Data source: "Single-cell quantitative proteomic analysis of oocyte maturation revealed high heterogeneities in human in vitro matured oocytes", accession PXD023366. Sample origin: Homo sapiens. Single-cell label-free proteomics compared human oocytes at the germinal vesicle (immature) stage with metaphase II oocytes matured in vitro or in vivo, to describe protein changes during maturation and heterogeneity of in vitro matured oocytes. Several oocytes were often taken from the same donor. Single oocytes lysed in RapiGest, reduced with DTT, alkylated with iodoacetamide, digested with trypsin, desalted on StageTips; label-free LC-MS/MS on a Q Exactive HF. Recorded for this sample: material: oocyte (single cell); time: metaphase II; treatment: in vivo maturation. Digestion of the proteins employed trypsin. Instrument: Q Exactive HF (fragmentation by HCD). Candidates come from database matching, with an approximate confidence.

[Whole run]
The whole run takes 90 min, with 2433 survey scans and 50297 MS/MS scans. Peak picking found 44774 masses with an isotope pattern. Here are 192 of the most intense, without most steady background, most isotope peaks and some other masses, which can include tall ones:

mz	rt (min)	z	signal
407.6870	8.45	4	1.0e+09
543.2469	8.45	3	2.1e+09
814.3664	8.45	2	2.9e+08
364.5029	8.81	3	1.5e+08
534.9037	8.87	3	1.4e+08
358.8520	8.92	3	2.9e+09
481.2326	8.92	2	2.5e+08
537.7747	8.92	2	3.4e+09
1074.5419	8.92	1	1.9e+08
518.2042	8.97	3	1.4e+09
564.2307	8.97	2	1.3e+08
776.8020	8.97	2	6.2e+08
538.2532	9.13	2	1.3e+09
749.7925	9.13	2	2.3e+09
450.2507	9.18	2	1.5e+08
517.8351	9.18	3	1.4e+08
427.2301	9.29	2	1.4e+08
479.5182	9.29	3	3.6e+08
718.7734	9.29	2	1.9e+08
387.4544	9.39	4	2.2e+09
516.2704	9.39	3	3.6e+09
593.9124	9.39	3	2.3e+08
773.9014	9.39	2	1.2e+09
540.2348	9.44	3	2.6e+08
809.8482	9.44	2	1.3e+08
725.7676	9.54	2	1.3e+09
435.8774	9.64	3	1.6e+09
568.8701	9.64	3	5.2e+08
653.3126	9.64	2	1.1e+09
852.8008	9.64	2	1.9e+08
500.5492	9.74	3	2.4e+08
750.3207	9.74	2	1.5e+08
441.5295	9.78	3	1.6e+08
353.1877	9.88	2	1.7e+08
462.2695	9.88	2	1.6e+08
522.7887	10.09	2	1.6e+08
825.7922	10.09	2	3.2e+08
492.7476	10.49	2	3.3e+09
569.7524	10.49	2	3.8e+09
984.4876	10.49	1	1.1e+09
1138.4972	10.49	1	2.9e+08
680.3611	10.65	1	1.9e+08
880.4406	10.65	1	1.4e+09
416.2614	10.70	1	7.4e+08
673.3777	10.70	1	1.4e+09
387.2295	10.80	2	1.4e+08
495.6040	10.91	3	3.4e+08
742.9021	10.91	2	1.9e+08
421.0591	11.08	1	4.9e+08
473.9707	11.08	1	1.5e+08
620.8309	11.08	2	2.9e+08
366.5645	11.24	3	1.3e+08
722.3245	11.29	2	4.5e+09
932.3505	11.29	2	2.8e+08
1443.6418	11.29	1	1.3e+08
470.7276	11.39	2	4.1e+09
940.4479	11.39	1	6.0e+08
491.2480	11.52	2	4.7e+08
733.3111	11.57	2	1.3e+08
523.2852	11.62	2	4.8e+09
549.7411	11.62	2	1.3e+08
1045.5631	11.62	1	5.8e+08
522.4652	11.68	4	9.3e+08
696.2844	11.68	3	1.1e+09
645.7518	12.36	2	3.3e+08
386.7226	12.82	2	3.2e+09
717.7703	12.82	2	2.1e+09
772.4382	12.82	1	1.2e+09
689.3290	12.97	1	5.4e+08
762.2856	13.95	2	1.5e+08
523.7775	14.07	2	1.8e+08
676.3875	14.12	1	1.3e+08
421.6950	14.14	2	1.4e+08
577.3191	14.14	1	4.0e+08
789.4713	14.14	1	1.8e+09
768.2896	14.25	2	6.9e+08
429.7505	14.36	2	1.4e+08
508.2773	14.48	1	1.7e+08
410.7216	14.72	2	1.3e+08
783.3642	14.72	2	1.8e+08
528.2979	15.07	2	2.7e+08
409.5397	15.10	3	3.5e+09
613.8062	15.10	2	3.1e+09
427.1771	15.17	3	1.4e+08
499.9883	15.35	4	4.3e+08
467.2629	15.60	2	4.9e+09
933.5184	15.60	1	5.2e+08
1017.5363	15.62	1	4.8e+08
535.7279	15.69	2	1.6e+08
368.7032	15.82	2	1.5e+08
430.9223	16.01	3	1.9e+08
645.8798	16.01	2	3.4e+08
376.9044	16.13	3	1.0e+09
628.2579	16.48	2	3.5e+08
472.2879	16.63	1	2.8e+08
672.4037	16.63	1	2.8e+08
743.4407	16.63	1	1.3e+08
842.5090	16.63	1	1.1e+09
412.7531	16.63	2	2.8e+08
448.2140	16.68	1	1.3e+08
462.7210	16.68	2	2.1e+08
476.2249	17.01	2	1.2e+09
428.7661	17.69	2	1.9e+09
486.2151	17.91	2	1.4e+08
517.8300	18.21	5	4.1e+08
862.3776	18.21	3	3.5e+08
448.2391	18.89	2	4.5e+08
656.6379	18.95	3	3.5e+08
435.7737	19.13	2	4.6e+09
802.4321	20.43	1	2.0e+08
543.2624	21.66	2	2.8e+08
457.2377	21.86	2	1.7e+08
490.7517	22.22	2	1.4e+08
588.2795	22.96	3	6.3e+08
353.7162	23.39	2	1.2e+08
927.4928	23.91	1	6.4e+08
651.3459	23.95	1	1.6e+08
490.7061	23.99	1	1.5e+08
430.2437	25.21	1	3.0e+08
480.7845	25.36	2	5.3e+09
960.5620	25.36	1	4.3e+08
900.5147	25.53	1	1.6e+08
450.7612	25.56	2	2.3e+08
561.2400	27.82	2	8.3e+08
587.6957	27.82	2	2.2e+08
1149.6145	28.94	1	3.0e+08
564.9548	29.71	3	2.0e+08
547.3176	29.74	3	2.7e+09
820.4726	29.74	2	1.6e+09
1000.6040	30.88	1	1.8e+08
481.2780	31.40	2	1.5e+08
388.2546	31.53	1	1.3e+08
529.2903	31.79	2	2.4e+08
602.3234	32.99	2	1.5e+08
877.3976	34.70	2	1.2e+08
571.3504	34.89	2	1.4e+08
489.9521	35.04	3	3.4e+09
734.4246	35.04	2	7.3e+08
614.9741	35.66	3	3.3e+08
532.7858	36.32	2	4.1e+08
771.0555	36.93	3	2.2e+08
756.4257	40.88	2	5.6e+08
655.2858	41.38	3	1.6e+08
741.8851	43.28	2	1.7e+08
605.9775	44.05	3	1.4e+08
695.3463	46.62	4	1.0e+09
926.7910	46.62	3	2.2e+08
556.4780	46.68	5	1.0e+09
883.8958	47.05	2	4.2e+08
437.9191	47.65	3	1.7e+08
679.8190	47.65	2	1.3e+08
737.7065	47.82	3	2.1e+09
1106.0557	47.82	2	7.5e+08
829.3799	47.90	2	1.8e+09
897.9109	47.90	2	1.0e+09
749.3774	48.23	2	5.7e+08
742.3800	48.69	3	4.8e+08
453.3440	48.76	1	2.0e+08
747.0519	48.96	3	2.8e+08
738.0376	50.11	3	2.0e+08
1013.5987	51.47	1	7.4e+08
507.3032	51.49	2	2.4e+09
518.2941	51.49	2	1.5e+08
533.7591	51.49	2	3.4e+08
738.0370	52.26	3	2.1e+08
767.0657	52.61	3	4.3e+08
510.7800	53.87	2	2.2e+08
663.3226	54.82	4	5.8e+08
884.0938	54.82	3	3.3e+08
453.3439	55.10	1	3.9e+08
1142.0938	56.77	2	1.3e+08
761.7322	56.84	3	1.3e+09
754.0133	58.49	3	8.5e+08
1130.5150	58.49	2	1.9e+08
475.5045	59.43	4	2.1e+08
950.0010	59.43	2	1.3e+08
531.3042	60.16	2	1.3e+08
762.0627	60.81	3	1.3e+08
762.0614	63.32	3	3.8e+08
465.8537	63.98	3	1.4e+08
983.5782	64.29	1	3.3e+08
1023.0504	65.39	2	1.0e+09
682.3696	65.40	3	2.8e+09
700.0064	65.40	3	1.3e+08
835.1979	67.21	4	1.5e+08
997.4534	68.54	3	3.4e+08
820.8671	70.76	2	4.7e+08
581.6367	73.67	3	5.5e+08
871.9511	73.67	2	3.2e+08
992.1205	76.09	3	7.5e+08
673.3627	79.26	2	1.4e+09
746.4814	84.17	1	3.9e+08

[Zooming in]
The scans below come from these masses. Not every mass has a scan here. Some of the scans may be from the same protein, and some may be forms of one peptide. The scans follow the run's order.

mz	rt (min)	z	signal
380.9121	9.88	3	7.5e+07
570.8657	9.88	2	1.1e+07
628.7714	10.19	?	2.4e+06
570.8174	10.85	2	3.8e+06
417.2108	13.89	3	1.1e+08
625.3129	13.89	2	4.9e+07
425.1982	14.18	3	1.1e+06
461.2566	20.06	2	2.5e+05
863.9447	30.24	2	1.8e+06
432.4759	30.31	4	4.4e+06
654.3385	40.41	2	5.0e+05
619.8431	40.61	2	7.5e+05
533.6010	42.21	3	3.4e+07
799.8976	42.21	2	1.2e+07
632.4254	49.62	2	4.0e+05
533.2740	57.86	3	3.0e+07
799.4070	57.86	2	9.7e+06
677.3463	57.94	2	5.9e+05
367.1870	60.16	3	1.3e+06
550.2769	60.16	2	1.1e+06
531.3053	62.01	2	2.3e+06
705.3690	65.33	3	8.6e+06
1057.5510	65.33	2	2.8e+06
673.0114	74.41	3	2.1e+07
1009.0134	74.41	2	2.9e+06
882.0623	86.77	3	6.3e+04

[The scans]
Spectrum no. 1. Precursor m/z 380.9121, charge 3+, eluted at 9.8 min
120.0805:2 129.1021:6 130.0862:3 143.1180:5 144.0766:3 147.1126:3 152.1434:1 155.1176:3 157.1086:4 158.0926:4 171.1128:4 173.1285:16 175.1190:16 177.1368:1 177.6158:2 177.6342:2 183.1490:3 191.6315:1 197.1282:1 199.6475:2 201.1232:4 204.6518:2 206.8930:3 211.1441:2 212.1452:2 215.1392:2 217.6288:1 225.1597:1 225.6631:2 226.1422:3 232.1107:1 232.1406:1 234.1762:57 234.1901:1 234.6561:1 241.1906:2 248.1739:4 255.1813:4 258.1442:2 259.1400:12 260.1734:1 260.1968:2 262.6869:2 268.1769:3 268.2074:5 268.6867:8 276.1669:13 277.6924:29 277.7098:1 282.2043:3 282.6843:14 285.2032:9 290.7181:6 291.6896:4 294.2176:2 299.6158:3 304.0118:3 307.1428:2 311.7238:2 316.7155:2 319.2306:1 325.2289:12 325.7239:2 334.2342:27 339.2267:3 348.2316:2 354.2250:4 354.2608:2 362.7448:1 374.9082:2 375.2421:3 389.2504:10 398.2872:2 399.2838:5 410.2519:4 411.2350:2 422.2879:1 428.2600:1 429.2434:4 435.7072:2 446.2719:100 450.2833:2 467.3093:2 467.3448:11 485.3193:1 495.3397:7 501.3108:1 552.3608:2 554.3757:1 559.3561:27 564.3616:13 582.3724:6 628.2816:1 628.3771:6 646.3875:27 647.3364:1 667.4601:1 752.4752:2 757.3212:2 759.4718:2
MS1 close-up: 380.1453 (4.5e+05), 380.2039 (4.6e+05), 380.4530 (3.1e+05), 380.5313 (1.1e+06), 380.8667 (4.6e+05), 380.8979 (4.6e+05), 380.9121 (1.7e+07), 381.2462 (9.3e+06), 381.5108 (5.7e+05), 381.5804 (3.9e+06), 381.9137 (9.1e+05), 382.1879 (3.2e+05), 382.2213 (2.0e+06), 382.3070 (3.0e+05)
Top candidate: RKPLSLGITR (confidence 99%)
From: NACHT, LRR and PYD domains-containing protein 2 (NLRP2, Q9NX02)
Fragment assignments:
175.1190	y1
276.1669	y2
389.2504	y3
446.2719	y4
559.3561	y5
646.3875	y6
759.4718	y7
285.2032	b2
191.6315	b3^2
495.3397	b4
248.1739	b4^2
582.3724	b5
291.6896	b5^2
348.2316	b6^2
752.4752	b7
157.1086	y1-H2O
158.0926	y1-NH3
259.1400	y2-NH3
428.2600	y4-H2O
429.2434	y4-NH3
628.3771	y6-H2O
268.1769	b2-NH3
564.3616	b5-H2O
282.6843	b5-H2O^2
339.2267	b6-H2O^2
354.2608	a3
467.3448	a4
554.3757	a5
374.9082	p-H2O^3
143.1180	int(LG-CO)
171.1128	int(LG)
173.1285	int(LS-CO)
183.1490	int(PL-CO)
197.1282	int(IT-H2O)
201.1232	int(LS)
211.1441	int(PL)
215.1392	int(IT)
258.1442	int(SLG)
375.2421	p-H2O^3 M+1

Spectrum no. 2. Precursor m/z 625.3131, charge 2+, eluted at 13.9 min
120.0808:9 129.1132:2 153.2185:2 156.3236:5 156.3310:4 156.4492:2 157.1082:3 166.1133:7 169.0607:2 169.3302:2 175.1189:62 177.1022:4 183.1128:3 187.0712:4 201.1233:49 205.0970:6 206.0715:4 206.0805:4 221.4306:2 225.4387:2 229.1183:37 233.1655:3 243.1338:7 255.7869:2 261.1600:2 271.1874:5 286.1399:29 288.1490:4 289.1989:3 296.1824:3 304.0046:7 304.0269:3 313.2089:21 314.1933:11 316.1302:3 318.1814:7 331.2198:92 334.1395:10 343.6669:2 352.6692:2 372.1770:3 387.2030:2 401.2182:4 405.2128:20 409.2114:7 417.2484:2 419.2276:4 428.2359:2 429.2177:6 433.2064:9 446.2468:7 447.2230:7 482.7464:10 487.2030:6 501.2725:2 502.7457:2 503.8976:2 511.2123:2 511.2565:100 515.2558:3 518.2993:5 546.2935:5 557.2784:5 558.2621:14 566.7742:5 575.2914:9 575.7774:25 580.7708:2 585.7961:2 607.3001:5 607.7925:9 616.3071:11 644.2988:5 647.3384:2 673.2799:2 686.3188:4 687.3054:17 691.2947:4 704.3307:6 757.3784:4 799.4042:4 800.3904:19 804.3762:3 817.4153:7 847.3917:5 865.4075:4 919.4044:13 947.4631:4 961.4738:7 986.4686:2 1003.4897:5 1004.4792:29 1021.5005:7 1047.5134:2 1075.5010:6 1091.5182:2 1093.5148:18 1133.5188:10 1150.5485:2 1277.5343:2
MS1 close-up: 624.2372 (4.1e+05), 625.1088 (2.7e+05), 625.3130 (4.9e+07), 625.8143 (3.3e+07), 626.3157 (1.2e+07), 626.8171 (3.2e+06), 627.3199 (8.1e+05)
Top candidate: VEGFLEEDRR (confidence 99%)
From: NACHT, LRR and PYD domains-containing protein 2 (NLRP2, Q9NX02) (or a close relative)
Fragment assignments:
175.1189	y1
331.2198	y2
446.2468	y3
575.2914	y4
704.3307	y5
352.6692	y5^2
817.4153	y6
409.2114	y6^2
482.7464	y7^2
1021.5005	y8
511.2565	y8^2
1150.5485	y9
575.7774	y9^2
229.1183	b2
286.1399	b3
433.2064	b4
546.2935	b5
804.3762	b7
919.4044	b8
1075.5010	b9
157.1082	y1-H2O
313.2089	y2-H2O
314.1933	y2-NH3
428.2359	y3-H2O
429.2177	y3-NH3
557.2784	y4-H2O
558.2621	y4-NH3
686.3188	y5-H2O
687.3054	y5-NH3
343.6669	y5-H2O^2
799.4042	y6-H2O
800.3904	y6-NH3
947.4631	y7-NH3
1003.4897	y8-H2O
1004.4792	y8-NH3
502.7457	y8-NH3^2
1133.5188	y9-NH3
566.7742	y9-H2O^2
201.1233	a2
405.2128	a4
518.2993	a5
1047.5134	a9
616.3071	p-H2O^2
169.0607	int(EG-H2O)
177.1022	int(GF-CO)
187.0712	int(EG)
205.0970	int(GF)
233.1655	int(FL-CO)
243.1338	int(LE)
261.1600	int(FL)
316.1302	int(EGF-H2O)
318.1814	int(GFL)
334.1395	int(EGF)
372.1770	int(LEE)
447.2230	int(EGFL)
487.2030	int(LEED)
120.0808	F immonium
129.1132	R immonium

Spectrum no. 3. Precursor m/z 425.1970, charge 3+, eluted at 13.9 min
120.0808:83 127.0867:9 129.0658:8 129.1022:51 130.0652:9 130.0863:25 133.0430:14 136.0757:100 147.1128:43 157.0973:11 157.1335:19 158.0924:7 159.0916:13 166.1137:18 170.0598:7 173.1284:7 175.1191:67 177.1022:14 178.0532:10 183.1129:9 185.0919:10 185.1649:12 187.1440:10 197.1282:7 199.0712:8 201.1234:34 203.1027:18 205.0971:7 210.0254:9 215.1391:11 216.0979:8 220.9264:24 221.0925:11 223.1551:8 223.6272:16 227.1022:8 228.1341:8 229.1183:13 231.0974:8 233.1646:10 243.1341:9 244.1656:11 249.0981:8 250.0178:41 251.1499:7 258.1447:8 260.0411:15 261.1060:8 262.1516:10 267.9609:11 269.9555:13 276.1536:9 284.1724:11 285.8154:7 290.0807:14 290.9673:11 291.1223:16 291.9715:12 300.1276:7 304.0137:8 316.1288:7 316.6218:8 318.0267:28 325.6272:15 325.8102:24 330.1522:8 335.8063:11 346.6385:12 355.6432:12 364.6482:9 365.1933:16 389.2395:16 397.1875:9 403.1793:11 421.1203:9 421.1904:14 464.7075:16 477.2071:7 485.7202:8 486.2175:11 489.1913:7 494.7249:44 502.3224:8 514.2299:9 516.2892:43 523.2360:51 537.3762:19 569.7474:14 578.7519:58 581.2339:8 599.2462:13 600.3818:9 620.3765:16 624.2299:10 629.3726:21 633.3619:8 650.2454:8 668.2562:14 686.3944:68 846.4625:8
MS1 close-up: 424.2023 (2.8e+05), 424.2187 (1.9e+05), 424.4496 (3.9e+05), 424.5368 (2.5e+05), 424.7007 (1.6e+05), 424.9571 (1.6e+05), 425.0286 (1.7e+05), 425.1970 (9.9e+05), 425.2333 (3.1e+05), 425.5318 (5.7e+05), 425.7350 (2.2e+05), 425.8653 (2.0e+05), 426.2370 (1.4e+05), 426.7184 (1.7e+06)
Relative to scan 2, the neutral mass is about 23.96 Da heavier. Recurring here: scan 2's b2 and y1. Moved by the same mass, divided by the ion's charge: scan 2's y4 to 599.2462, y5^2 to 364.6482, y6^2 to 421.1904, y7^2 to 494.7249, y8^2 to 523.2360.
Top candidate: VEGFLEEDRR and an aluminium ion in place of three protons (+23.958 Da), position not fixed by the fragments (confidence 90%)
From: NACHT, LRR and PYD domains-containing protein 2 (NLRP2, Q9NX02) (or a close relative)
Fragment assignments:
175.1191	y1
166.1137	y2^2
223.6272	y3^2
599.2462	y4
300.1276	y4^2
364.6482	y5^2
421.1904	y6^2
494.7249	y7^2
330.1522	y7^3
523.2360	y8^2
229.1183	b2
158.0924	y1-NH3
581.2339	y4-H2O
291.1223	y4-H2O^2
355.6432	y5-H2O^2
485.7202	y7-H2O^2
514.2299	y8-H2O^2
578.7519	y9-H2O^2
201.1234	a2
258.1447	a3
120.0808	F immonium

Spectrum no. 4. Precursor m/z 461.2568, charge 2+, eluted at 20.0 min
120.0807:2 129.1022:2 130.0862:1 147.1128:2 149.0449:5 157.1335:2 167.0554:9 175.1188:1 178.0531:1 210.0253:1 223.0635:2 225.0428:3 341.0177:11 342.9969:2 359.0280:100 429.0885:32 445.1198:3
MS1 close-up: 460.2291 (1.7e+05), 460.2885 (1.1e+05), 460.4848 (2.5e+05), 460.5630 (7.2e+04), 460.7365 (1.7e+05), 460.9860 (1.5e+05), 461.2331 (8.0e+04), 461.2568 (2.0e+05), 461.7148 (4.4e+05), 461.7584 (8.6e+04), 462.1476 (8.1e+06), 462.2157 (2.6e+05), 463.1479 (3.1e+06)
Top candidate: ASLQVFEK (confidence 45%); alternatively something else (confidence 55%)
From: NACHT, LRR and PYD domains-containing protein 2 (NLRP2, Q9NX02), if the peptide is right
Fragment assignments:
147.1128	y1
129.1022	y1-H2O
130.0862	y1-NH3
120.0807	F immonium

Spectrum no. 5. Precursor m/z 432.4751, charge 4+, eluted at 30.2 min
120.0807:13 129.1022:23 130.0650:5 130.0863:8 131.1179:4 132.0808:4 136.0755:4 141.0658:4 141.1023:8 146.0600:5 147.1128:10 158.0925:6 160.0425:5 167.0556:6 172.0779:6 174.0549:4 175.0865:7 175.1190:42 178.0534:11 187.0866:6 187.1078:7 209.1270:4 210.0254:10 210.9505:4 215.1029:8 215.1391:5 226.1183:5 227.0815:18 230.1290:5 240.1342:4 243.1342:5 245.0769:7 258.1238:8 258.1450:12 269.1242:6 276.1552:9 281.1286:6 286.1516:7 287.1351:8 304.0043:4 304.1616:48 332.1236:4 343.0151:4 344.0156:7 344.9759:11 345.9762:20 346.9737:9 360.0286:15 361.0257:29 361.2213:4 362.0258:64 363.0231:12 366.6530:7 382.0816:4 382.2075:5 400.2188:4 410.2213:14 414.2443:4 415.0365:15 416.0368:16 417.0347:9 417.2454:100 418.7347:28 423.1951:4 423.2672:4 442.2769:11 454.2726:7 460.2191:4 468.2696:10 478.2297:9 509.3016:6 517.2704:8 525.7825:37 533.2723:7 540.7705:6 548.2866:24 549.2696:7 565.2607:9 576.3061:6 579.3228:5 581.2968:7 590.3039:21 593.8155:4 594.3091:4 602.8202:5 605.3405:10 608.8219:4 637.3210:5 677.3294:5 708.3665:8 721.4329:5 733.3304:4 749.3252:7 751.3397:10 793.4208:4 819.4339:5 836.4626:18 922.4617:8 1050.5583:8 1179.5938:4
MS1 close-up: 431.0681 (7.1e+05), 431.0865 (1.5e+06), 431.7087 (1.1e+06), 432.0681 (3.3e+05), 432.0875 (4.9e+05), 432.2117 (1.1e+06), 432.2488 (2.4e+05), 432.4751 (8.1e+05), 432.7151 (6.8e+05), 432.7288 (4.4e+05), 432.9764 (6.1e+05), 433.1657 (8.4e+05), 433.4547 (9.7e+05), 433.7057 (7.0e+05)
Top candidate: KERPPLDVDEMLER (confidence 99%)
From: NACHT, LRR and PYD domains-containing protein 2 (NLRP2, Q9NX02)
Fragment assignments:
175.1190	y1
304.1616	y2
417.2454	y3
209.1270	y3^2
548.2866	y4
677.3294	y5
258.1450	b2
414.2443	b3
721.4329	b6
361.2213	b6^2
836.4626	b7
418.7347	b7^2
468.2696	b8^2
1050.5583	b9
525.7825	b9^2
1179.5938	b10
590.3039	b10^2
158.0925	y1-NH3
286.1516	y2-H2O
287.1351	y2-NH3
400.2188	y3-NH3
240.1342	b2-H2O
819.4339	b7-NH3
410.2213	b7-NH3^2
517.2704	b9-NH3^2
581.2968	b10-H2O^2
187.1078	int(DV-CO)
215.1029	int(DV)
215.1391	int(LE-CO)
243.1342	int(LE)
245.0769	int(DE)
637.3210	int(PPLDVD)

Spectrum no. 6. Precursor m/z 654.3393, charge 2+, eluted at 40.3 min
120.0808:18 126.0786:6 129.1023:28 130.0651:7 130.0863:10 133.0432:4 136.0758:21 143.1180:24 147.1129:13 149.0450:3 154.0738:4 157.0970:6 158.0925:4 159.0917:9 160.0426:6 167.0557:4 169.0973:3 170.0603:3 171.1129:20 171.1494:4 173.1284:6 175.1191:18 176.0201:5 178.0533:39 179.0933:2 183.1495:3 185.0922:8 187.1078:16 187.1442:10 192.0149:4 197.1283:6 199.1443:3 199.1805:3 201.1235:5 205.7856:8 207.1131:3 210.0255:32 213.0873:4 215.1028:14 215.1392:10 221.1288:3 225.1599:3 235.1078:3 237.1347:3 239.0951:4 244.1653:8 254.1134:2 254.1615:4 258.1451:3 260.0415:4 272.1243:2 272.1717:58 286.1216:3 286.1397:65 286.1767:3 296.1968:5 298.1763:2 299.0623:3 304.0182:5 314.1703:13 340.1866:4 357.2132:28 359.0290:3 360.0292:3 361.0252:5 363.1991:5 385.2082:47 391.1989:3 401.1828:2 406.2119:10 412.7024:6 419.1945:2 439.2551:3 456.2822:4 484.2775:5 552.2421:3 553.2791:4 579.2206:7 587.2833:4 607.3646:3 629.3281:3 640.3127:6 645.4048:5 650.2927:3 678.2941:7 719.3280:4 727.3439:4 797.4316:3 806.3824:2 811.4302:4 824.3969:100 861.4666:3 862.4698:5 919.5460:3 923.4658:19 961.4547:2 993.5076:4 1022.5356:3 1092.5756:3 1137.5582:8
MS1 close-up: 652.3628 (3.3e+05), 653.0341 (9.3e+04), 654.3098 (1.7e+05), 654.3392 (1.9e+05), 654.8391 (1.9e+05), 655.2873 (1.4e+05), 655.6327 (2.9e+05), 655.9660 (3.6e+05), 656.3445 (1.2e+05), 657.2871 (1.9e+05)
Top candidate: AVDVVPSSFC(+57.02)VK (confidence 99%)
From: NACHT, LRR and PYD domains-containing protein 2 (NLRP2, Q9NX02)
Fragment assignments:
147.1129	y1
406.2119	y3
553.2791	y4
640.3127	y5
727.3439	y6
824.3969	y7
412.7024	y7^2
923.4658	y8
1022.5356	y9
1137.5582	y10
171.1129	b2
286.1397	b3
385.2082	b4
484.2775	b5
129.1023	y1-H2O
130.0863	y1-NH3
806.3824	y7-H2O
143.1180	a2
258.1451	a3
357.2132	a4
456.2822	a5
254.1134	int(PSS-H2O)
272.1243	int(PSS)
296.1968	int(VVP)
314.1703	int(VDV)
419.1945	int(PSSF)
579.2206	int(PSSFC(+57.02))
678.2941	int(PSSFC(+57.02)V)
120.0808	F immonium
133.0432	C(cam) immonium

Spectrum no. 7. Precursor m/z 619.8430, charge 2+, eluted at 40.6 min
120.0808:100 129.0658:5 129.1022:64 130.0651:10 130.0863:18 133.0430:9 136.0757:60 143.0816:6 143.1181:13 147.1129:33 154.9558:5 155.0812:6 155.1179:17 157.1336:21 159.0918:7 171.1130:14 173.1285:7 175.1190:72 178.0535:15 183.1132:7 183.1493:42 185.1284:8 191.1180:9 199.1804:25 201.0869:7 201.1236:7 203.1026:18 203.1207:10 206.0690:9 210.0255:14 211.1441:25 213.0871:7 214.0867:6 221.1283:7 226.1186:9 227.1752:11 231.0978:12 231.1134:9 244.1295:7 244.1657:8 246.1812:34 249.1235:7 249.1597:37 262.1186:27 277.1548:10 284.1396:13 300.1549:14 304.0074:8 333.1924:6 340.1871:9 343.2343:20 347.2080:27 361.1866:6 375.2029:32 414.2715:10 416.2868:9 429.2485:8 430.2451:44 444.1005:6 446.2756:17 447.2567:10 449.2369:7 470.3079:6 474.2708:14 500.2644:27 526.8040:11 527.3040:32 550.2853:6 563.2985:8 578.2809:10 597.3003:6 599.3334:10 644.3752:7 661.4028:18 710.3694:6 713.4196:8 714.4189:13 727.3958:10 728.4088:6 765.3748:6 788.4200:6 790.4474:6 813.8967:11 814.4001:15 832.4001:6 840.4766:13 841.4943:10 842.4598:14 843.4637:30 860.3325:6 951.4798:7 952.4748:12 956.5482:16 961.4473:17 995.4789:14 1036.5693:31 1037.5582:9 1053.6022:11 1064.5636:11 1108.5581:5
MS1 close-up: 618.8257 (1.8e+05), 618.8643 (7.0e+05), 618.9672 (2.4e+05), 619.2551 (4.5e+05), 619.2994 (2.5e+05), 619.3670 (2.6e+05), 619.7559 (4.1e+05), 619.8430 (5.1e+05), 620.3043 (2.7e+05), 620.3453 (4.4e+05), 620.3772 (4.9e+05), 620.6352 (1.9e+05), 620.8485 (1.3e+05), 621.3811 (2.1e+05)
Top candidate: ILAEEPIYIR + a sodium ion in place of a proton (+21.982 Da) (site open) (confidence 75%); alternatively something else (confidence 25%)
From: NACHT, LRR and PYD domains-containing protein 2 (NLRP2, Q9NX02), if the peptide is right
Fragment assignments:
175.1190	y1
661.4028	y5
790.4474	y6
563.2985	y9^2
227.1752	b2
449.2369	b4
578.2809	b5
788.4200	b7
951.4798	b8
1064.5636	b9
644.3752	y5-NH3
995.4789	y8-NH3
1108.5581	y9-NH3
199.1804	a2
550.2853	a5
1036.5693	a9
136.0757	Y immonium

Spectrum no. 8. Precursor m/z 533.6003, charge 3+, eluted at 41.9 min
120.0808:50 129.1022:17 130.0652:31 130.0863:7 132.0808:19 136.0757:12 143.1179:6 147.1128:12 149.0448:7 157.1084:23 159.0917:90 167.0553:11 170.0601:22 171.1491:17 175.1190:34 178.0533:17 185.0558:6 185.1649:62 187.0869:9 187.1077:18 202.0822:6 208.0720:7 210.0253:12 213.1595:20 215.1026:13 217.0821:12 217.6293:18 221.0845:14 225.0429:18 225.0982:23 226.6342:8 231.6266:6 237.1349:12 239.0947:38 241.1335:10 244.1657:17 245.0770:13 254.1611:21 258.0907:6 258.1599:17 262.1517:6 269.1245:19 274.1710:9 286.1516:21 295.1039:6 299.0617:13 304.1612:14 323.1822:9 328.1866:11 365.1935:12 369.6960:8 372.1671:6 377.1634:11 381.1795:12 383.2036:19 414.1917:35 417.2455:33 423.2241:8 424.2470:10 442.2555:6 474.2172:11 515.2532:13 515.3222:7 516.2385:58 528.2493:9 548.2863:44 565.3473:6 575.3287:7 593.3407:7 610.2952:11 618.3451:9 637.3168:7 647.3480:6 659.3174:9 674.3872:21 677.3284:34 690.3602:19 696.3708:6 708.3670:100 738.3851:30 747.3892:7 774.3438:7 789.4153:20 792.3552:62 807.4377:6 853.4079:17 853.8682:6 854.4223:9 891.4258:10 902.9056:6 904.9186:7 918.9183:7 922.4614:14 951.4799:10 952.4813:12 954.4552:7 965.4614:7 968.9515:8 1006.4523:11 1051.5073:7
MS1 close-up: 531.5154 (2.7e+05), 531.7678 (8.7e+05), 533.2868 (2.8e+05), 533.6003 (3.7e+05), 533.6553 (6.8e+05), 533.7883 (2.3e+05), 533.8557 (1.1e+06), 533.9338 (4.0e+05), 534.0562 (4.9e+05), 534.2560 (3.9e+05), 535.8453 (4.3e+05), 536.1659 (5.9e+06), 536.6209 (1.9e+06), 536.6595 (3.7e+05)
Relative to scan 5, the neutral mass is about 128.09 Da lighter. The peaks in common include that scan's y1, y2, y3, y4 and y5. Shifted by that mass: scan 5's b3 to 286.1516 (b2 here), b6 to 593.3407 (b5 here), b7 to 708.3670 (b6 here), b9 to 922.4614 (b8 here), b10 to 1051.5073 (b9 here).
Top candidate: ERPPLDVDEMLER (confidence 99%)
From: NACHT, LRR and PYD domains-containing protein 2 (NLRP2, Q9NX02)
Fragment assignments:
175.1190	y1
304.1612	y2
417.2455	y3
548.2863	y4
677.3284	y5
792.3552	y6
891.4258	y7
1006.4523	y8
286.1516	b2
383.2036	b3
593.3407	b5
708.3670	b6
807.4377	b7
922.4614	b8
1051.5073	b9
157.1084	y1-H2O
659.3174	y5-H2O
774.3438	y6-H2O
269.1245	b2-NH3
365.1935	b3-H2O
231.6266	b4-H2O^2
575.3287	b5-H2O
690.3602	b6-H2O
565.3473	a5
328.1866	int(LDV)
423.2241	int(PPLD)
637.3168	int(PPLDVD)

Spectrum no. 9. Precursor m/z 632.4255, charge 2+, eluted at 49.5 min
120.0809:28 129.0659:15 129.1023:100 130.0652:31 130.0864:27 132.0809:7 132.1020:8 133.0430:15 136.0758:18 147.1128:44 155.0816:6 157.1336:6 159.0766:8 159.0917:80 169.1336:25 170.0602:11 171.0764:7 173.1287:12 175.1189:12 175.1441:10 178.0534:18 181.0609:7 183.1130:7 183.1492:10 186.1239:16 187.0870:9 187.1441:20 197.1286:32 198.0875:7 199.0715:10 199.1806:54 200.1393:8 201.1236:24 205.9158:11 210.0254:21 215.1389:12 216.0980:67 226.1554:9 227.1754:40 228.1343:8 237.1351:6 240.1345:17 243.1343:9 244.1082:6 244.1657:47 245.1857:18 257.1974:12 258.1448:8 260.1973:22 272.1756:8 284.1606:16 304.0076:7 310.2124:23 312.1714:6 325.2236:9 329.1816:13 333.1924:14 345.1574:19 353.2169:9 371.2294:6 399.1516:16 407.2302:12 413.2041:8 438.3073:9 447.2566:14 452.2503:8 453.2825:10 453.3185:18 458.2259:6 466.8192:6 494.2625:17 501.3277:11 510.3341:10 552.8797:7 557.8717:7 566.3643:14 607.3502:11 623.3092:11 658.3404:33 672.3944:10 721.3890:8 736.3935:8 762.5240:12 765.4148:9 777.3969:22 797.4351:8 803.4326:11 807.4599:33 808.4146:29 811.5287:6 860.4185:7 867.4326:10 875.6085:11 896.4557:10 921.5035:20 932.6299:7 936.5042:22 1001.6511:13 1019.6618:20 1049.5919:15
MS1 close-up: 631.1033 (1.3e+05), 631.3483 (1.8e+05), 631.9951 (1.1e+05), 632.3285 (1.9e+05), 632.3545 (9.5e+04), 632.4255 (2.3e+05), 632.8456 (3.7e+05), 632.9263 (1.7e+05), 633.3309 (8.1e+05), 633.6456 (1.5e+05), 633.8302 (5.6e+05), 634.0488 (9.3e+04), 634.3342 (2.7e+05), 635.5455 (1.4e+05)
Top candidate: KKPVPVLLGSLL (confidence 90%)
From: NACHT, LRR and PYD domains-containing protein 2 (NLRP2, Q9NX02) (or a close relative)
Fragment assignments:
132.1020	y1
245.1857	y2
811.5287	y8
257.1974	b2
453.3185	b4
325.2236	b6^2
762.5240	b7
875.6085	b8
438.3073	b8^2
932.6299	b9
466.8192	b9^2
1019.6618	b10
510.3341	b10^2
227.1754	y2-H2O
371.2294	y4-H2O
1001.6511	b10-H2O
501.3277	b10-H2O^2
557.8717	b11-H2O^2

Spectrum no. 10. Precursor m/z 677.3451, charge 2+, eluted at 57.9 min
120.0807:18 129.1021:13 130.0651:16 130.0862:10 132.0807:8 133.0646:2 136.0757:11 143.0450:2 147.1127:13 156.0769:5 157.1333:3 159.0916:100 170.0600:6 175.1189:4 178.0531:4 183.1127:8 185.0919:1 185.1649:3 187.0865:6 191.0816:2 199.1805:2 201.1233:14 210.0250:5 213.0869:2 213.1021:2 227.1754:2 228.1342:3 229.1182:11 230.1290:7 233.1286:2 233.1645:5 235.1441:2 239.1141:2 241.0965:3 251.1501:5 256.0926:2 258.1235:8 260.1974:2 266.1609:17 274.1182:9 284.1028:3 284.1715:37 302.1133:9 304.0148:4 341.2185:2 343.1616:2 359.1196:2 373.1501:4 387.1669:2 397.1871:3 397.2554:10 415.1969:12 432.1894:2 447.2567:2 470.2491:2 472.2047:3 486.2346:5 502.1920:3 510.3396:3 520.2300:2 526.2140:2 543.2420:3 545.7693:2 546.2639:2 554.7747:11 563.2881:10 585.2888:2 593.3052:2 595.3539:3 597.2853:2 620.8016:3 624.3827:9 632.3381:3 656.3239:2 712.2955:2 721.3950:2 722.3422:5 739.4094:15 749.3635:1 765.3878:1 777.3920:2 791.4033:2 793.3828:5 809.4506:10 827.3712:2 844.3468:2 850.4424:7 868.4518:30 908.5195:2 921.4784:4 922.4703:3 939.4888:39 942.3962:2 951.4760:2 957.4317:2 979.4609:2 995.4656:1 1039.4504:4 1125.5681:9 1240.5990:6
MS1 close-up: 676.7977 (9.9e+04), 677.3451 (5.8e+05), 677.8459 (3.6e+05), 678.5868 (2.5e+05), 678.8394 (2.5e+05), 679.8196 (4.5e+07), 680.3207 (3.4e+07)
Top candidate: LDWAEDNLIHK (confidence 99%)
From: NACHT, LRR and PYD domains-containing protein 2 (NLRP2, Q9NX02)
Fragment assignments:
147.1127	y1
284.1715	y2
397.2554	y3
510.3396	y4
624.3827	y5
739.4094	y6
868.4518	y7
939.4888	y8
470.2491	y8^2
1125.5681	y9
563.2881	y9^2
1240.5990	y10
620.8016	y10^2
229.1182	b2
415.1969	b3
486.2346	b4
844.3468	b7
957.4317	b8
129.1021	y1-H2O
130.0862	y1-NH3
266.1609	y2-H2O
721.3950	y6-H2O
850.4424	y7-H2O
921.4784	y8-H2O
922.4703	y8-NH3
554.7747	y9-NH3^2
397.1871	b3-H2O
712.2955	b6-H2O
201.1233	a2
199.1805	int(LI-CO)
227.1754	int(LI)
228.1342	int(NL)
230.1290	int(WA-CO)
251.1501	int(IH)
258.1235	int(WA)
274.1182	int(DW-CO)
302.1133	int(DW)
341.2185	int(NLI)
343.1616	int(DNL)
359.1196	int(EDN)
373.1501	int(DWA)
387.1669	int(WAE)
472.2047	int(EDNL)
502.1920	int(DWAE)
159.0916	W immonium

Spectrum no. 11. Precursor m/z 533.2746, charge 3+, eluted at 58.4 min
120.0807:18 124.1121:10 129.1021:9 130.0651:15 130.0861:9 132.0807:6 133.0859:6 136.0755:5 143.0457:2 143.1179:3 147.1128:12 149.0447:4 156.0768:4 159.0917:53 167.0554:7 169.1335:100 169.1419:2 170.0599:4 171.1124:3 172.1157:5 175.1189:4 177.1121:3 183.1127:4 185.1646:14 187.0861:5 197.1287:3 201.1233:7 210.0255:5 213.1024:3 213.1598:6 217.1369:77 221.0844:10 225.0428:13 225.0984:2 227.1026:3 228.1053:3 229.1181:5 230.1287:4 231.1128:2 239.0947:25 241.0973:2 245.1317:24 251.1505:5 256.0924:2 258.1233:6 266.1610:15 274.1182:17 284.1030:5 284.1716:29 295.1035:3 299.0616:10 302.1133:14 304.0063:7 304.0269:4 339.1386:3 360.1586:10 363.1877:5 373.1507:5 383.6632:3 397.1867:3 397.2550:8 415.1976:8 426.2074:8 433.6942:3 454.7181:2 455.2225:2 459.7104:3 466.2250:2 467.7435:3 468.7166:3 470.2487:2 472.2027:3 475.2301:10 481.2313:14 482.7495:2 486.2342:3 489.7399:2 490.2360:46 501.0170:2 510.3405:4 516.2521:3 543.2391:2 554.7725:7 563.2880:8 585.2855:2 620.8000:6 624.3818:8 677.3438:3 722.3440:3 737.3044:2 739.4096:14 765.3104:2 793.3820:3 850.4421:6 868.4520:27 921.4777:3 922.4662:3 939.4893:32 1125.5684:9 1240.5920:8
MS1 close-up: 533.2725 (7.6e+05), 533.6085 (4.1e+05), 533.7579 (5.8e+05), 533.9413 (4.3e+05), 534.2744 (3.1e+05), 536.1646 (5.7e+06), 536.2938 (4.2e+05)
Against scan 10, the neutral mass is about 244.13 Da heavier. The peaks in common include scan 10's y6, y7, y8, y8^2, y9, y9^2, y10 and y10^2.
Top candidate: LMLDWAEDNLIHK (confidence 99%)
From: NACHT, LRR and PYD domains-containing protein 2 (NLRP2, Q9NX02)
Fragment assignments:
147.1128	y1
284.1716	y2
397.2550	y3
510.3405	y4
624.3818	y5
739.4096	y6
868.4520	y7
939.4893	y8
470.2487	y8^2
1125.5684	y9
563.2880	y9^2
1240.5920	y10
620.8000	y10^2
677.3438	y11^2
245.1317	b2
129.1021	y1-H2O
130.0861	y1-NH3
266.1610	y2-H2O
850.4421	y7-H2O
921.4777	y8-H2O
922.4662	y8-NH3
554.7725	y9-NH3^2
217.1369	a2
360.1586	int(MLD)
373.1507	int(DWA)
415.1976	int(LDW)
472.2027	int(EDNL)
486.2342	int(LDWA)
159.0917	W immonium

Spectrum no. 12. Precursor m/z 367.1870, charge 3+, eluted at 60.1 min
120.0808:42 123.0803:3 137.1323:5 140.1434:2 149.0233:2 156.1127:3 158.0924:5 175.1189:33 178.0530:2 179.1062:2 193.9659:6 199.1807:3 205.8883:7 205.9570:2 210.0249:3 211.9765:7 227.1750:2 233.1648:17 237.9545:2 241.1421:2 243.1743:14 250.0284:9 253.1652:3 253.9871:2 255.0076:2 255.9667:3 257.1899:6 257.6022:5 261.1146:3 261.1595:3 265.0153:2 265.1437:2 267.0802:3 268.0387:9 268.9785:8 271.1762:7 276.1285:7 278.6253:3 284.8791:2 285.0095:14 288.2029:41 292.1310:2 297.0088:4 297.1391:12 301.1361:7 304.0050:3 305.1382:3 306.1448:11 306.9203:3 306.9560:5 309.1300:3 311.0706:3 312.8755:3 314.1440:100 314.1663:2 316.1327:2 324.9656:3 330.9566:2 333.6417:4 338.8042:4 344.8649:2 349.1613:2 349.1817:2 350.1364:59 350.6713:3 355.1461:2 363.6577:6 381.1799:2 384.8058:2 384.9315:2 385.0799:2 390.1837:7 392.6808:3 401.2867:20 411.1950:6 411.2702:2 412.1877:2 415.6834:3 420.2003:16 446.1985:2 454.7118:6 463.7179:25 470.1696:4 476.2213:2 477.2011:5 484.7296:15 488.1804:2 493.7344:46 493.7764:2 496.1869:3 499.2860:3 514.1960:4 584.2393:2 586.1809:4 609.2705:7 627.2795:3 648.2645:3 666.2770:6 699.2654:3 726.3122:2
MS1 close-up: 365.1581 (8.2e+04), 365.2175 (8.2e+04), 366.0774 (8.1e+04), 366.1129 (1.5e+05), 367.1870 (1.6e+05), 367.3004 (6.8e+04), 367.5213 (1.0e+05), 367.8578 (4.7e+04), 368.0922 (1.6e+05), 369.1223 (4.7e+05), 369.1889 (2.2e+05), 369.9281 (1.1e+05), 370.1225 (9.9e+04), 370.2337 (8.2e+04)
Top candidate: LFLDGDILR plus a calcium ion in place of two protons (+37.947 Da), site not determined (confidence 90%)
From: NACHT, LRR and PYD domains-containing protein 2 (NLRP2, Q9NX02) (or a close relative)
Fragment assignments:
175.1189	y1
288.2029	y2
401.2867	y3
726.3122	y6
363.6577	y6^2
420.2003	y7^2
493.7344	y8^2
261.1595	b2
584.2393	b5
699.2654	b6
158.0924	y1-NH3
271.1762	y2-NH3
499.2860	y4-NH3
355.1461	y6-NH3^2
411.1950	y7-H2O^2
484.7296	y8-H2O^2
233.1648	a2
120.0808	F immonium

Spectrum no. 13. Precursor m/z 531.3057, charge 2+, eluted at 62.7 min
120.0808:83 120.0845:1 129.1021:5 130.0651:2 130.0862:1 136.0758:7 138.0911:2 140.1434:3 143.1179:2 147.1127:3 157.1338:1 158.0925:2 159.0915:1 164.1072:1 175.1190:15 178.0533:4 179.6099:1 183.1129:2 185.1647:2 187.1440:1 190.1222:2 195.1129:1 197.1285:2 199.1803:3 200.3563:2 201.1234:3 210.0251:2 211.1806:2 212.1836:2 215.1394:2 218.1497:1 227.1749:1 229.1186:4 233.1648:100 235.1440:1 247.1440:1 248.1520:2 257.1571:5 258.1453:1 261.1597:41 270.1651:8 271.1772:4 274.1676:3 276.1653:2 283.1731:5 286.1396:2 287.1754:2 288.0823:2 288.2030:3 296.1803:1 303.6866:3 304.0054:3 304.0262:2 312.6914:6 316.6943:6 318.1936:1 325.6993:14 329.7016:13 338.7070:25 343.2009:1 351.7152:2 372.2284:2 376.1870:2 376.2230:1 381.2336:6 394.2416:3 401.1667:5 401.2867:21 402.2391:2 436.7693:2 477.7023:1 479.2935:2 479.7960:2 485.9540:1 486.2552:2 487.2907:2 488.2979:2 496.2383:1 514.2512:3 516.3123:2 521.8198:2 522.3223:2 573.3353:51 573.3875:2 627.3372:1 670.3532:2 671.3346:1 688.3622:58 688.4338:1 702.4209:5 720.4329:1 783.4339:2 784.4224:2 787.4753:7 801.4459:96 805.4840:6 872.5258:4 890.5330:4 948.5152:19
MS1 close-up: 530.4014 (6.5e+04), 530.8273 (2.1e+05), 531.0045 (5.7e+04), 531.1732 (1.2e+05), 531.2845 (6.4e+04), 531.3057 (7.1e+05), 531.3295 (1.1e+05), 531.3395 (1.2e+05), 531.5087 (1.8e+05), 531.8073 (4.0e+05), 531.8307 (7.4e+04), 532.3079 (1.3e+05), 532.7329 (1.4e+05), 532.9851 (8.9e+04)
Relative to scan 12, this peptide measures about 37.94 Da lighter. The peaks in common include scan 12's b2, y1, y2 and y3. Shifted by that mass: scan 12's y6 to 688.3622.
Top candidate: LFLDGDILR (confidence 99%)
From: NACHT, LRR and PYD domains-containing protein 2 (NLRP2, Q9NX02) (or a close relative)
Fragment assignments:
175.1190	y1
288.2030	y2
401.2867	y3
516.3123	y4
573.3353	y5
688.3622	y6
801.4459	y7
948.5152	y8
261.1597	b2
158.0925	y1-NH3
271.1772	y2-NH3
670.3532	y6-H2O
671.3346	y6-NH3
783.4339	y7-H2O
784.4224	y7-NH3
233.1648	a2
199.1803	int(IL-CO)
201.1234	int(LD-CO)
227.1749	int(IL)
229.1186	int(LD)
286.1396	int(LDG)
288.0823	int(DGD)
376.1870	int(FLD)
401.1667	int(LDGD)
120.0808	F immonium

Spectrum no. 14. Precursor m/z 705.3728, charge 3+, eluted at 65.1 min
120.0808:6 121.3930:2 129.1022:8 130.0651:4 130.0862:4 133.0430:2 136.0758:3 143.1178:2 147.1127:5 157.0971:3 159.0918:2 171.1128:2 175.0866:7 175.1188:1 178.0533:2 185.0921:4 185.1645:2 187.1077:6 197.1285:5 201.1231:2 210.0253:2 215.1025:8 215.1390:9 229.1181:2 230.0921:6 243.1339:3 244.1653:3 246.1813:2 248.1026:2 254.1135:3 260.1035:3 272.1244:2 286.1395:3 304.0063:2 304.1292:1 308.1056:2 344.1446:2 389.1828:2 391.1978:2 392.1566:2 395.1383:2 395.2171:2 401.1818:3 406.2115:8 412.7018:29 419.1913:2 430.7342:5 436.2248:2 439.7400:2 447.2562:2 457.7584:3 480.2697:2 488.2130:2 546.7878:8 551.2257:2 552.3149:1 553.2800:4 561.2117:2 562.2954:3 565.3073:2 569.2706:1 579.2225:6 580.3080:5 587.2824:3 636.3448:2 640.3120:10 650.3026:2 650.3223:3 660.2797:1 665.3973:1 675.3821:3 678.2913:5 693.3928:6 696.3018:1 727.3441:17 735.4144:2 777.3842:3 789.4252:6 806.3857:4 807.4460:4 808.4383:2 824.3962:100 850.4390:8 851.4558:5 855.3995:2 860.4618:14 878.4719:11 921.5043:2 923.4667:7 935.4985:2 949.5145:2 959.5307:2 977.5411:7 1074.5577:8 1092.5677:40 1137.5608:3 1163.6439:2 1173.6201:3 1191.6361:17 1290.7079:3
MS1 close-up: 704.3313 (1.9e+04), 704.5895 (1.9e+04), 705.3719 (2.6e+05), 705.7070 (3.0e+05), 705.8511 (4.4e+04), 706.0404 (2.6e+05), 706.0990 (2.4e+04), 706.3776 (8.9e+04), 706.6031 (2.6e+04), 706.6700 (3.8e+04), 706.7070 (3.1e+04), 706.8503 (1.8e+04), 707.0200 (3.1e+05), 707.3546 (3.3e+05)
Relative to scan 6, this peptide measures about 806.43 Da heavier. Shared peaks include scan 6's y3, y4, y5, y6, y7, y7^2, y8 and y10. Shifted by that mass: that scan's b2 to 977.5411 (b9 here), b3 to 1092.5677 (b10 here), b4 to 1191.6361 (b11 here), b5 to 1290.7079 (b12 here).
Top candidate: EISLHLNAVDVVPSSFC(+57.02)VK (confidence 99%)
From: NACHT, LRR and PYD domains-containing protein 2 (NLRP2, Q9NX02)
Fragment assignments:
147.1127	y1
246.1813	y2
406.2115	y3
553.2800	y4
640.3120	y5
727.3441	y6
824.3962	y7
412.7018	y7^2
923.4667	y8
1137.5608	y10
243.1339	b2
580.3080	b5
693.3928	b6
878.4719	b8
439.7400	b8^2
977.5411	b9
1092.5677	b10
546.7878	b10^2
1191.6361	b11
1290.7079	b12
129.1022	y1-H2O
130.0862	y1-NH3
389.1828	y3-NH3
806.3857	y7-H2O
562.2954	b5-H2O
675.3821	b6-H2O
789.4252	b7-H2O
395.2171	b7-H2O^2
860.4618	b8-H2O
430.7342	b8-H2O^2
959.5307	b9-H2O
480.2697	b9-H2O^2
1074.5577	b10-H2O
1173.6201	b11-H2O
215.1390	a2
552.3149	a5
665.3973	a6
1163.6439	a11
143.1178	int(AV-CO)
157.0971	int(PS-CO)
171.1128	int(AV)
185.0921	int(PS)
187.1077	int(VD-CO)
197.1285	int(VP)
201.1231	int(IS)
215.1025	int(VD)
254.1135	int(PSS-H2O)
272.1244	int(PSS)
286.1395	int(AVD)
308.1056	int(FC(+57.02))
395.1383	int(SFC(+57.02))
419.1913	int(PSSF)
579.2225	int(PSSFC(+57.02))
678.2913	int(PSSFC(+57.02)V)
120.0808	F immonium
133.0430	C(cam) immonium

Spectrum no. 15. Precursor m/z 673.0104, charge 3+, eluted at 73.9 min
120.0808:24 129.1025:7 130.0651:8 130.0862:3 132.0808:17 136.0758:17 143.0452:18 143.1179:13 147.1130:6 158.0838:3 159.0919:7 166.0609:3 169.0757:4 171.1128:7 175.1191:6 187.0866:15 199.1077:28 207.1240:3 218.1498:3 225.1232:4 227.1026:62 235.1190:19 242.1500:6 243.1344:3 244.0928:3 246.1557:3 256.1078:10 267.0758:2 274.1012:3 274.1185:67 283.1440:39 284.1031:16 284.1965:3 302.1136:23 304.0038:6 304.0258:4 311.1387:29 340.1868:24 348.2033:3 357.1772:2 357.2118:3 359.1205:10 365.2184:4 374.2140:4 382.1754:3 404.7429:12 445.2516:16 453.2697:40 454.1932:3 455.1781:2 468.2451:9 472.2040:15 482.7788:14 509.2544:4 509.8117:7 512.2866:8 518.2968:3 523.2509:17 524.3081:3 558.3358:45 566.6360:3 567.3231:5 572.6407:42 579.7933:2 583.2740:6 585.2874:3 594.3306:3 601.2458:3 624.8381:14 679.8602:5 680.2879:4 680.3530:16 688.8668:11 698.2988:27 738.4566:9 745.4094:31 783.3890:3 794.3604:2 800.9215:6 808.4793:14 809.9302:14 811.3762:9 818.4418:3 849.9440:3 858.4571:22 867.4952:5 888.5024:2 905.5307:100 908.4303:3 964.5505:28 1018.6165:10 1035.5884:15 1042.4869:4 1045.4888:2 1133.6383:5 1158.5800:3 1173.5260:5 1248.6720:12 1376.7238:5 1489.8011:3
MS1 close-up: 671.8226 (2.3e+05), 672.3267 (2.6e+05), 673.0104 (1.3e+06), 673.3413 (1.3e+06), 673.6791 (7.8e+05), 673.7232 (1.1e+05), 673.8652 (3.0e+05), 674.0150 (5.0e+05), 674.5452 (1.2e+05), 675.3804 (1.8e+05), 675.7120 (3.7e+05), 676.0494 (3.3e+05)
Top candidate: DWPELQDDIPHILAQAR (confidence 99%)
From: NACHT, LRR and PYD domains-containing protein 2 (NLRP2, Q9NX02)
Fragment assignments:
175.1191	y1
246.1557	y2
374.2140	y3
445.2516	y4
558.3358	y5
808.4793	y7
404.7429	y7^2
905.5307	y8
453.2697	y8^2
1018.6165	y9
509.8117	y9^2
1133.6383	y10
567.3231	y10^2
1248.6720	y11
624.8381	y11^2
1376.7238	y12
688.8668	y12^2
1489.8011	y13
745.4094	y13^2
809.9302	y14^2
858.4571	y15^2
572.6407	y15^3
302.1136	b2
888.5024	y8-NH3
679.8602	y12-H2O^2
680.3530	y12-NH3^2
800.9215	y14-H2O^2
849.9440	y15-NH3^2
284.1031	b2-H2O
274.1185	a2
199.1077	int(PE-CO)
207.1240	int(PH-CO)
225.1232	int(EL-H2O)
227.1026	int(PE)
235.1190	int(PH)
242.1500	int(LQ)
243.1344	int(EL)
244.0928	int(QD)
340.1868	int(PEL)
348.2033	int(IPH)
357.1772	int(LQD)
359.1205	int(QDD)
468.2451	int(PELQ)
472.2040	int(LQDD)
583.2740	int(PELQD)
698.2988	int(PELQDD)
159.0919	W immonium

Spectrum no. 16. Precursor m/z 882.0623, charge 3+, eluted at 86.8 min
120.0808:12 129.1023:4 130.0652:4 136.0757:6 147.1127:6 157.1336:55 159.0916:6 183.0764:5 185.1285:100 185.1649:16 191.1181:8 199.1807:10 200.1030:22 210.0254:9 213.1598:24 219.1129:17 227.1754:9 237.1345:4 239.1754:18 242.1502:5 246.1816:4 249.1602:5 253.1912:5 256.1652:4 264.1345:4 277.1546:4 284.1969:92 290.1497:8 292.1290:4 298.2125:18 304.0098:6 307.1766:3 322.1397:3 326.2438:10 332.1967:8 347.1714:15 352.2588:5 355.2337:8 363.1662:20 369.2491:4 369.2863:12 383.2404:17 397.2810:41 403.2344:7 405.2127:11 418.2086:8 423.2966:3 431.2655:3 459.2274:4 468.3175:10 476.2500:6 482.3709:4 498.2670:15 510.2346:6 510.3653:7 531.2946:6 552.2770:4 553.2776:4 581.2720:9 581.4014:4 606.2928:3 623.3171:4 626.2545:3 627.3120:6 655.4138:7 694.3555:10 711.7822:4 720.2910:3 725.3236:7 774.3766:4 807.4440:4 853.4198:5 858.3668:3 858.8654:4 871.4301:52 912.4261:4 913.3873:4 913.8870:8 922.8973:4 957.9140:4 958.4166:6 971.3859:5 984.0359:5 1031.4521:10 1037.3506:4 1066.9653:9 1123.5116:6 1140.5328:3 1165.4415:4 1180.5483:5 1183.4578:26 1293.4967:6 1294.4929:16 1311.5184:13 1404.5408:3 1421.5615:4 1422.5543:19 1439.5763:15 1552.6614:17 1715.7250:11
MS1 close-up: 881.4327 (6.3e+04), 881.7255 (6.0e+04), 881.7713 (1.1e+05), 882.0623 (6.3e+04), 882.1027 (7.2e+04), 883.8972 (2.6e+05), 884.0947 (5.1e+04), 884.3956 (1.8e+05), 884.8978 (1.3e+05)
Top candidate: SQDDQHM(+15.99)LPFWTDLC(+57.02)SIFGSNK via the M+2 peak (confidence 40%); alternatively something else (confidence 60%)
From: NACHT, LRR and PYD domains-containing protein 2 (NLRP2, Q9NX02), if the peptide is right
Fragment assignments:
147.1127	y1
405.2127	y4
552.2770	y5
912.4261	y8
1140.5328	y10
971.3859	b8
129.1023	y1-H2O
1123.5116	y10-NH3
120.0808	F immonium
159.0916	W immonium
553.2776	y5 M+1

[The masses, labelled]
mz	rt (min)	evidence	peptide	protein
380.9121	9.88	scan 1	RKPLSLGITR	NLRP2
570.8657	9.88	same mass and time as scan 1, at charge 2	RKPLSLGITR	NLRP2
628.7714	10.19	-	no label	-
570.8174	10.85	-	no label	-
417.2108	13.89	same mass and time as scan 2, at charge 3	VEGFLEEDRR	NLRP2 (or a close relative)
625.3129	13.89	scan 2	VEGFLEEDRR	NLRP2 (or a close relative)
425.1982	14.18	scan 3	VEGFLEEDRR + an aluminium ion in place of three protons (+23.958 Da) (site open)	NLRP2 (or a close relative)
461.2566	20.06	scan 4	ASLQVFEK (only a guess)	NLRP2, if the peptide is right
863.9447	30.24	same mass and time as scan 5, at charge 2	KERPPLDVDEMLER	NLRP2
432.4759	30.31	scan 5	KERPPLDVDEMLER	NLRP2
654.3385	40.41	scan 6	AVDVVPSSFC(+57.02)VK	NLRP2
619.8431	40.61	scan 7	ILAEEPIYIR plus a sodium ion in place of a proton (+21.982 Da), site not determined (uncertain)	NLRP2, if the peptide is right
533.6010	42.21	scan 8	ERPPLDVDEMLER	NLRP2
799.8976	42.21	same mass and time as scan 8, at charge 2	ERPPLDVDEMLER	NLRP2
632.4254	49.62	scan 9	KKPVPVLLGSLL	NLRP2 (or a close relative)
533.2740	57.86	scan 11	LMLDWAEDNLIHK	NLRP2
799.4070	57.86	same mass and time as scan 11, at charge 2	LMLDWAEDNLIHK	NLRP2
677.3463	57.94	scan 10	LDWAEDNLIHK	NLRP2
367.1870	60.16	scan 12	LFLDGDILR plus a calcium ion in place of two protons (+37.947 Da), site not determined	NLRP2 (or a close relative)
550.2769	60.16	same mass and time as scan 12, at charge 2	LFLDGDILR with a calcium ion in place of two protons (+37.947 Da) (unlocalised)	NLRP2 (or a close relative)
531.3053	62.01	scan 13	LFLDGDILR	NLRP2 (or a close relative)
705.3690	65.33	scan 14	EISLHLNAVDVVPSSFC(+57.02)VK	NLRP2
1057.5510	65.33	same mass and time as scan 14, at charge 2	EISLHLNAVDVVPSSFC(+57.02)VK	NLRP2
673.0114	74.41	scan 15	DWPELQDDIPHILAQAR	NLRP2
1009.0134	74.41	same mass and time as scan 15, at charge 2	DWPELQDDIPHILAQAR	NLRP2
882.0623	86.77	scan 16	SQDDQHM(+15.99)LPFWTDLC(+57.02)SIFGSNK via the M+2 peak (only a guess)	NLRP2, if the peptide is right

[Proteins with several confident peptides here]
- Scans 1, 2, 3, 5, 6, 8, 9, 10, 11, 12, 13, 14 and 15: 11 peptides of NACHT, LRR and PYD domains-containing protein 2 (NLRP2, Q9NX02). These scans cover residues 103-126, 226-238, 265-281, 311-322, 356-365, 482-490 and 627-645 of its 1062 residues. 3 of the peptides could also come from a close relative. Scans 4, 7 and 16 may belong here too.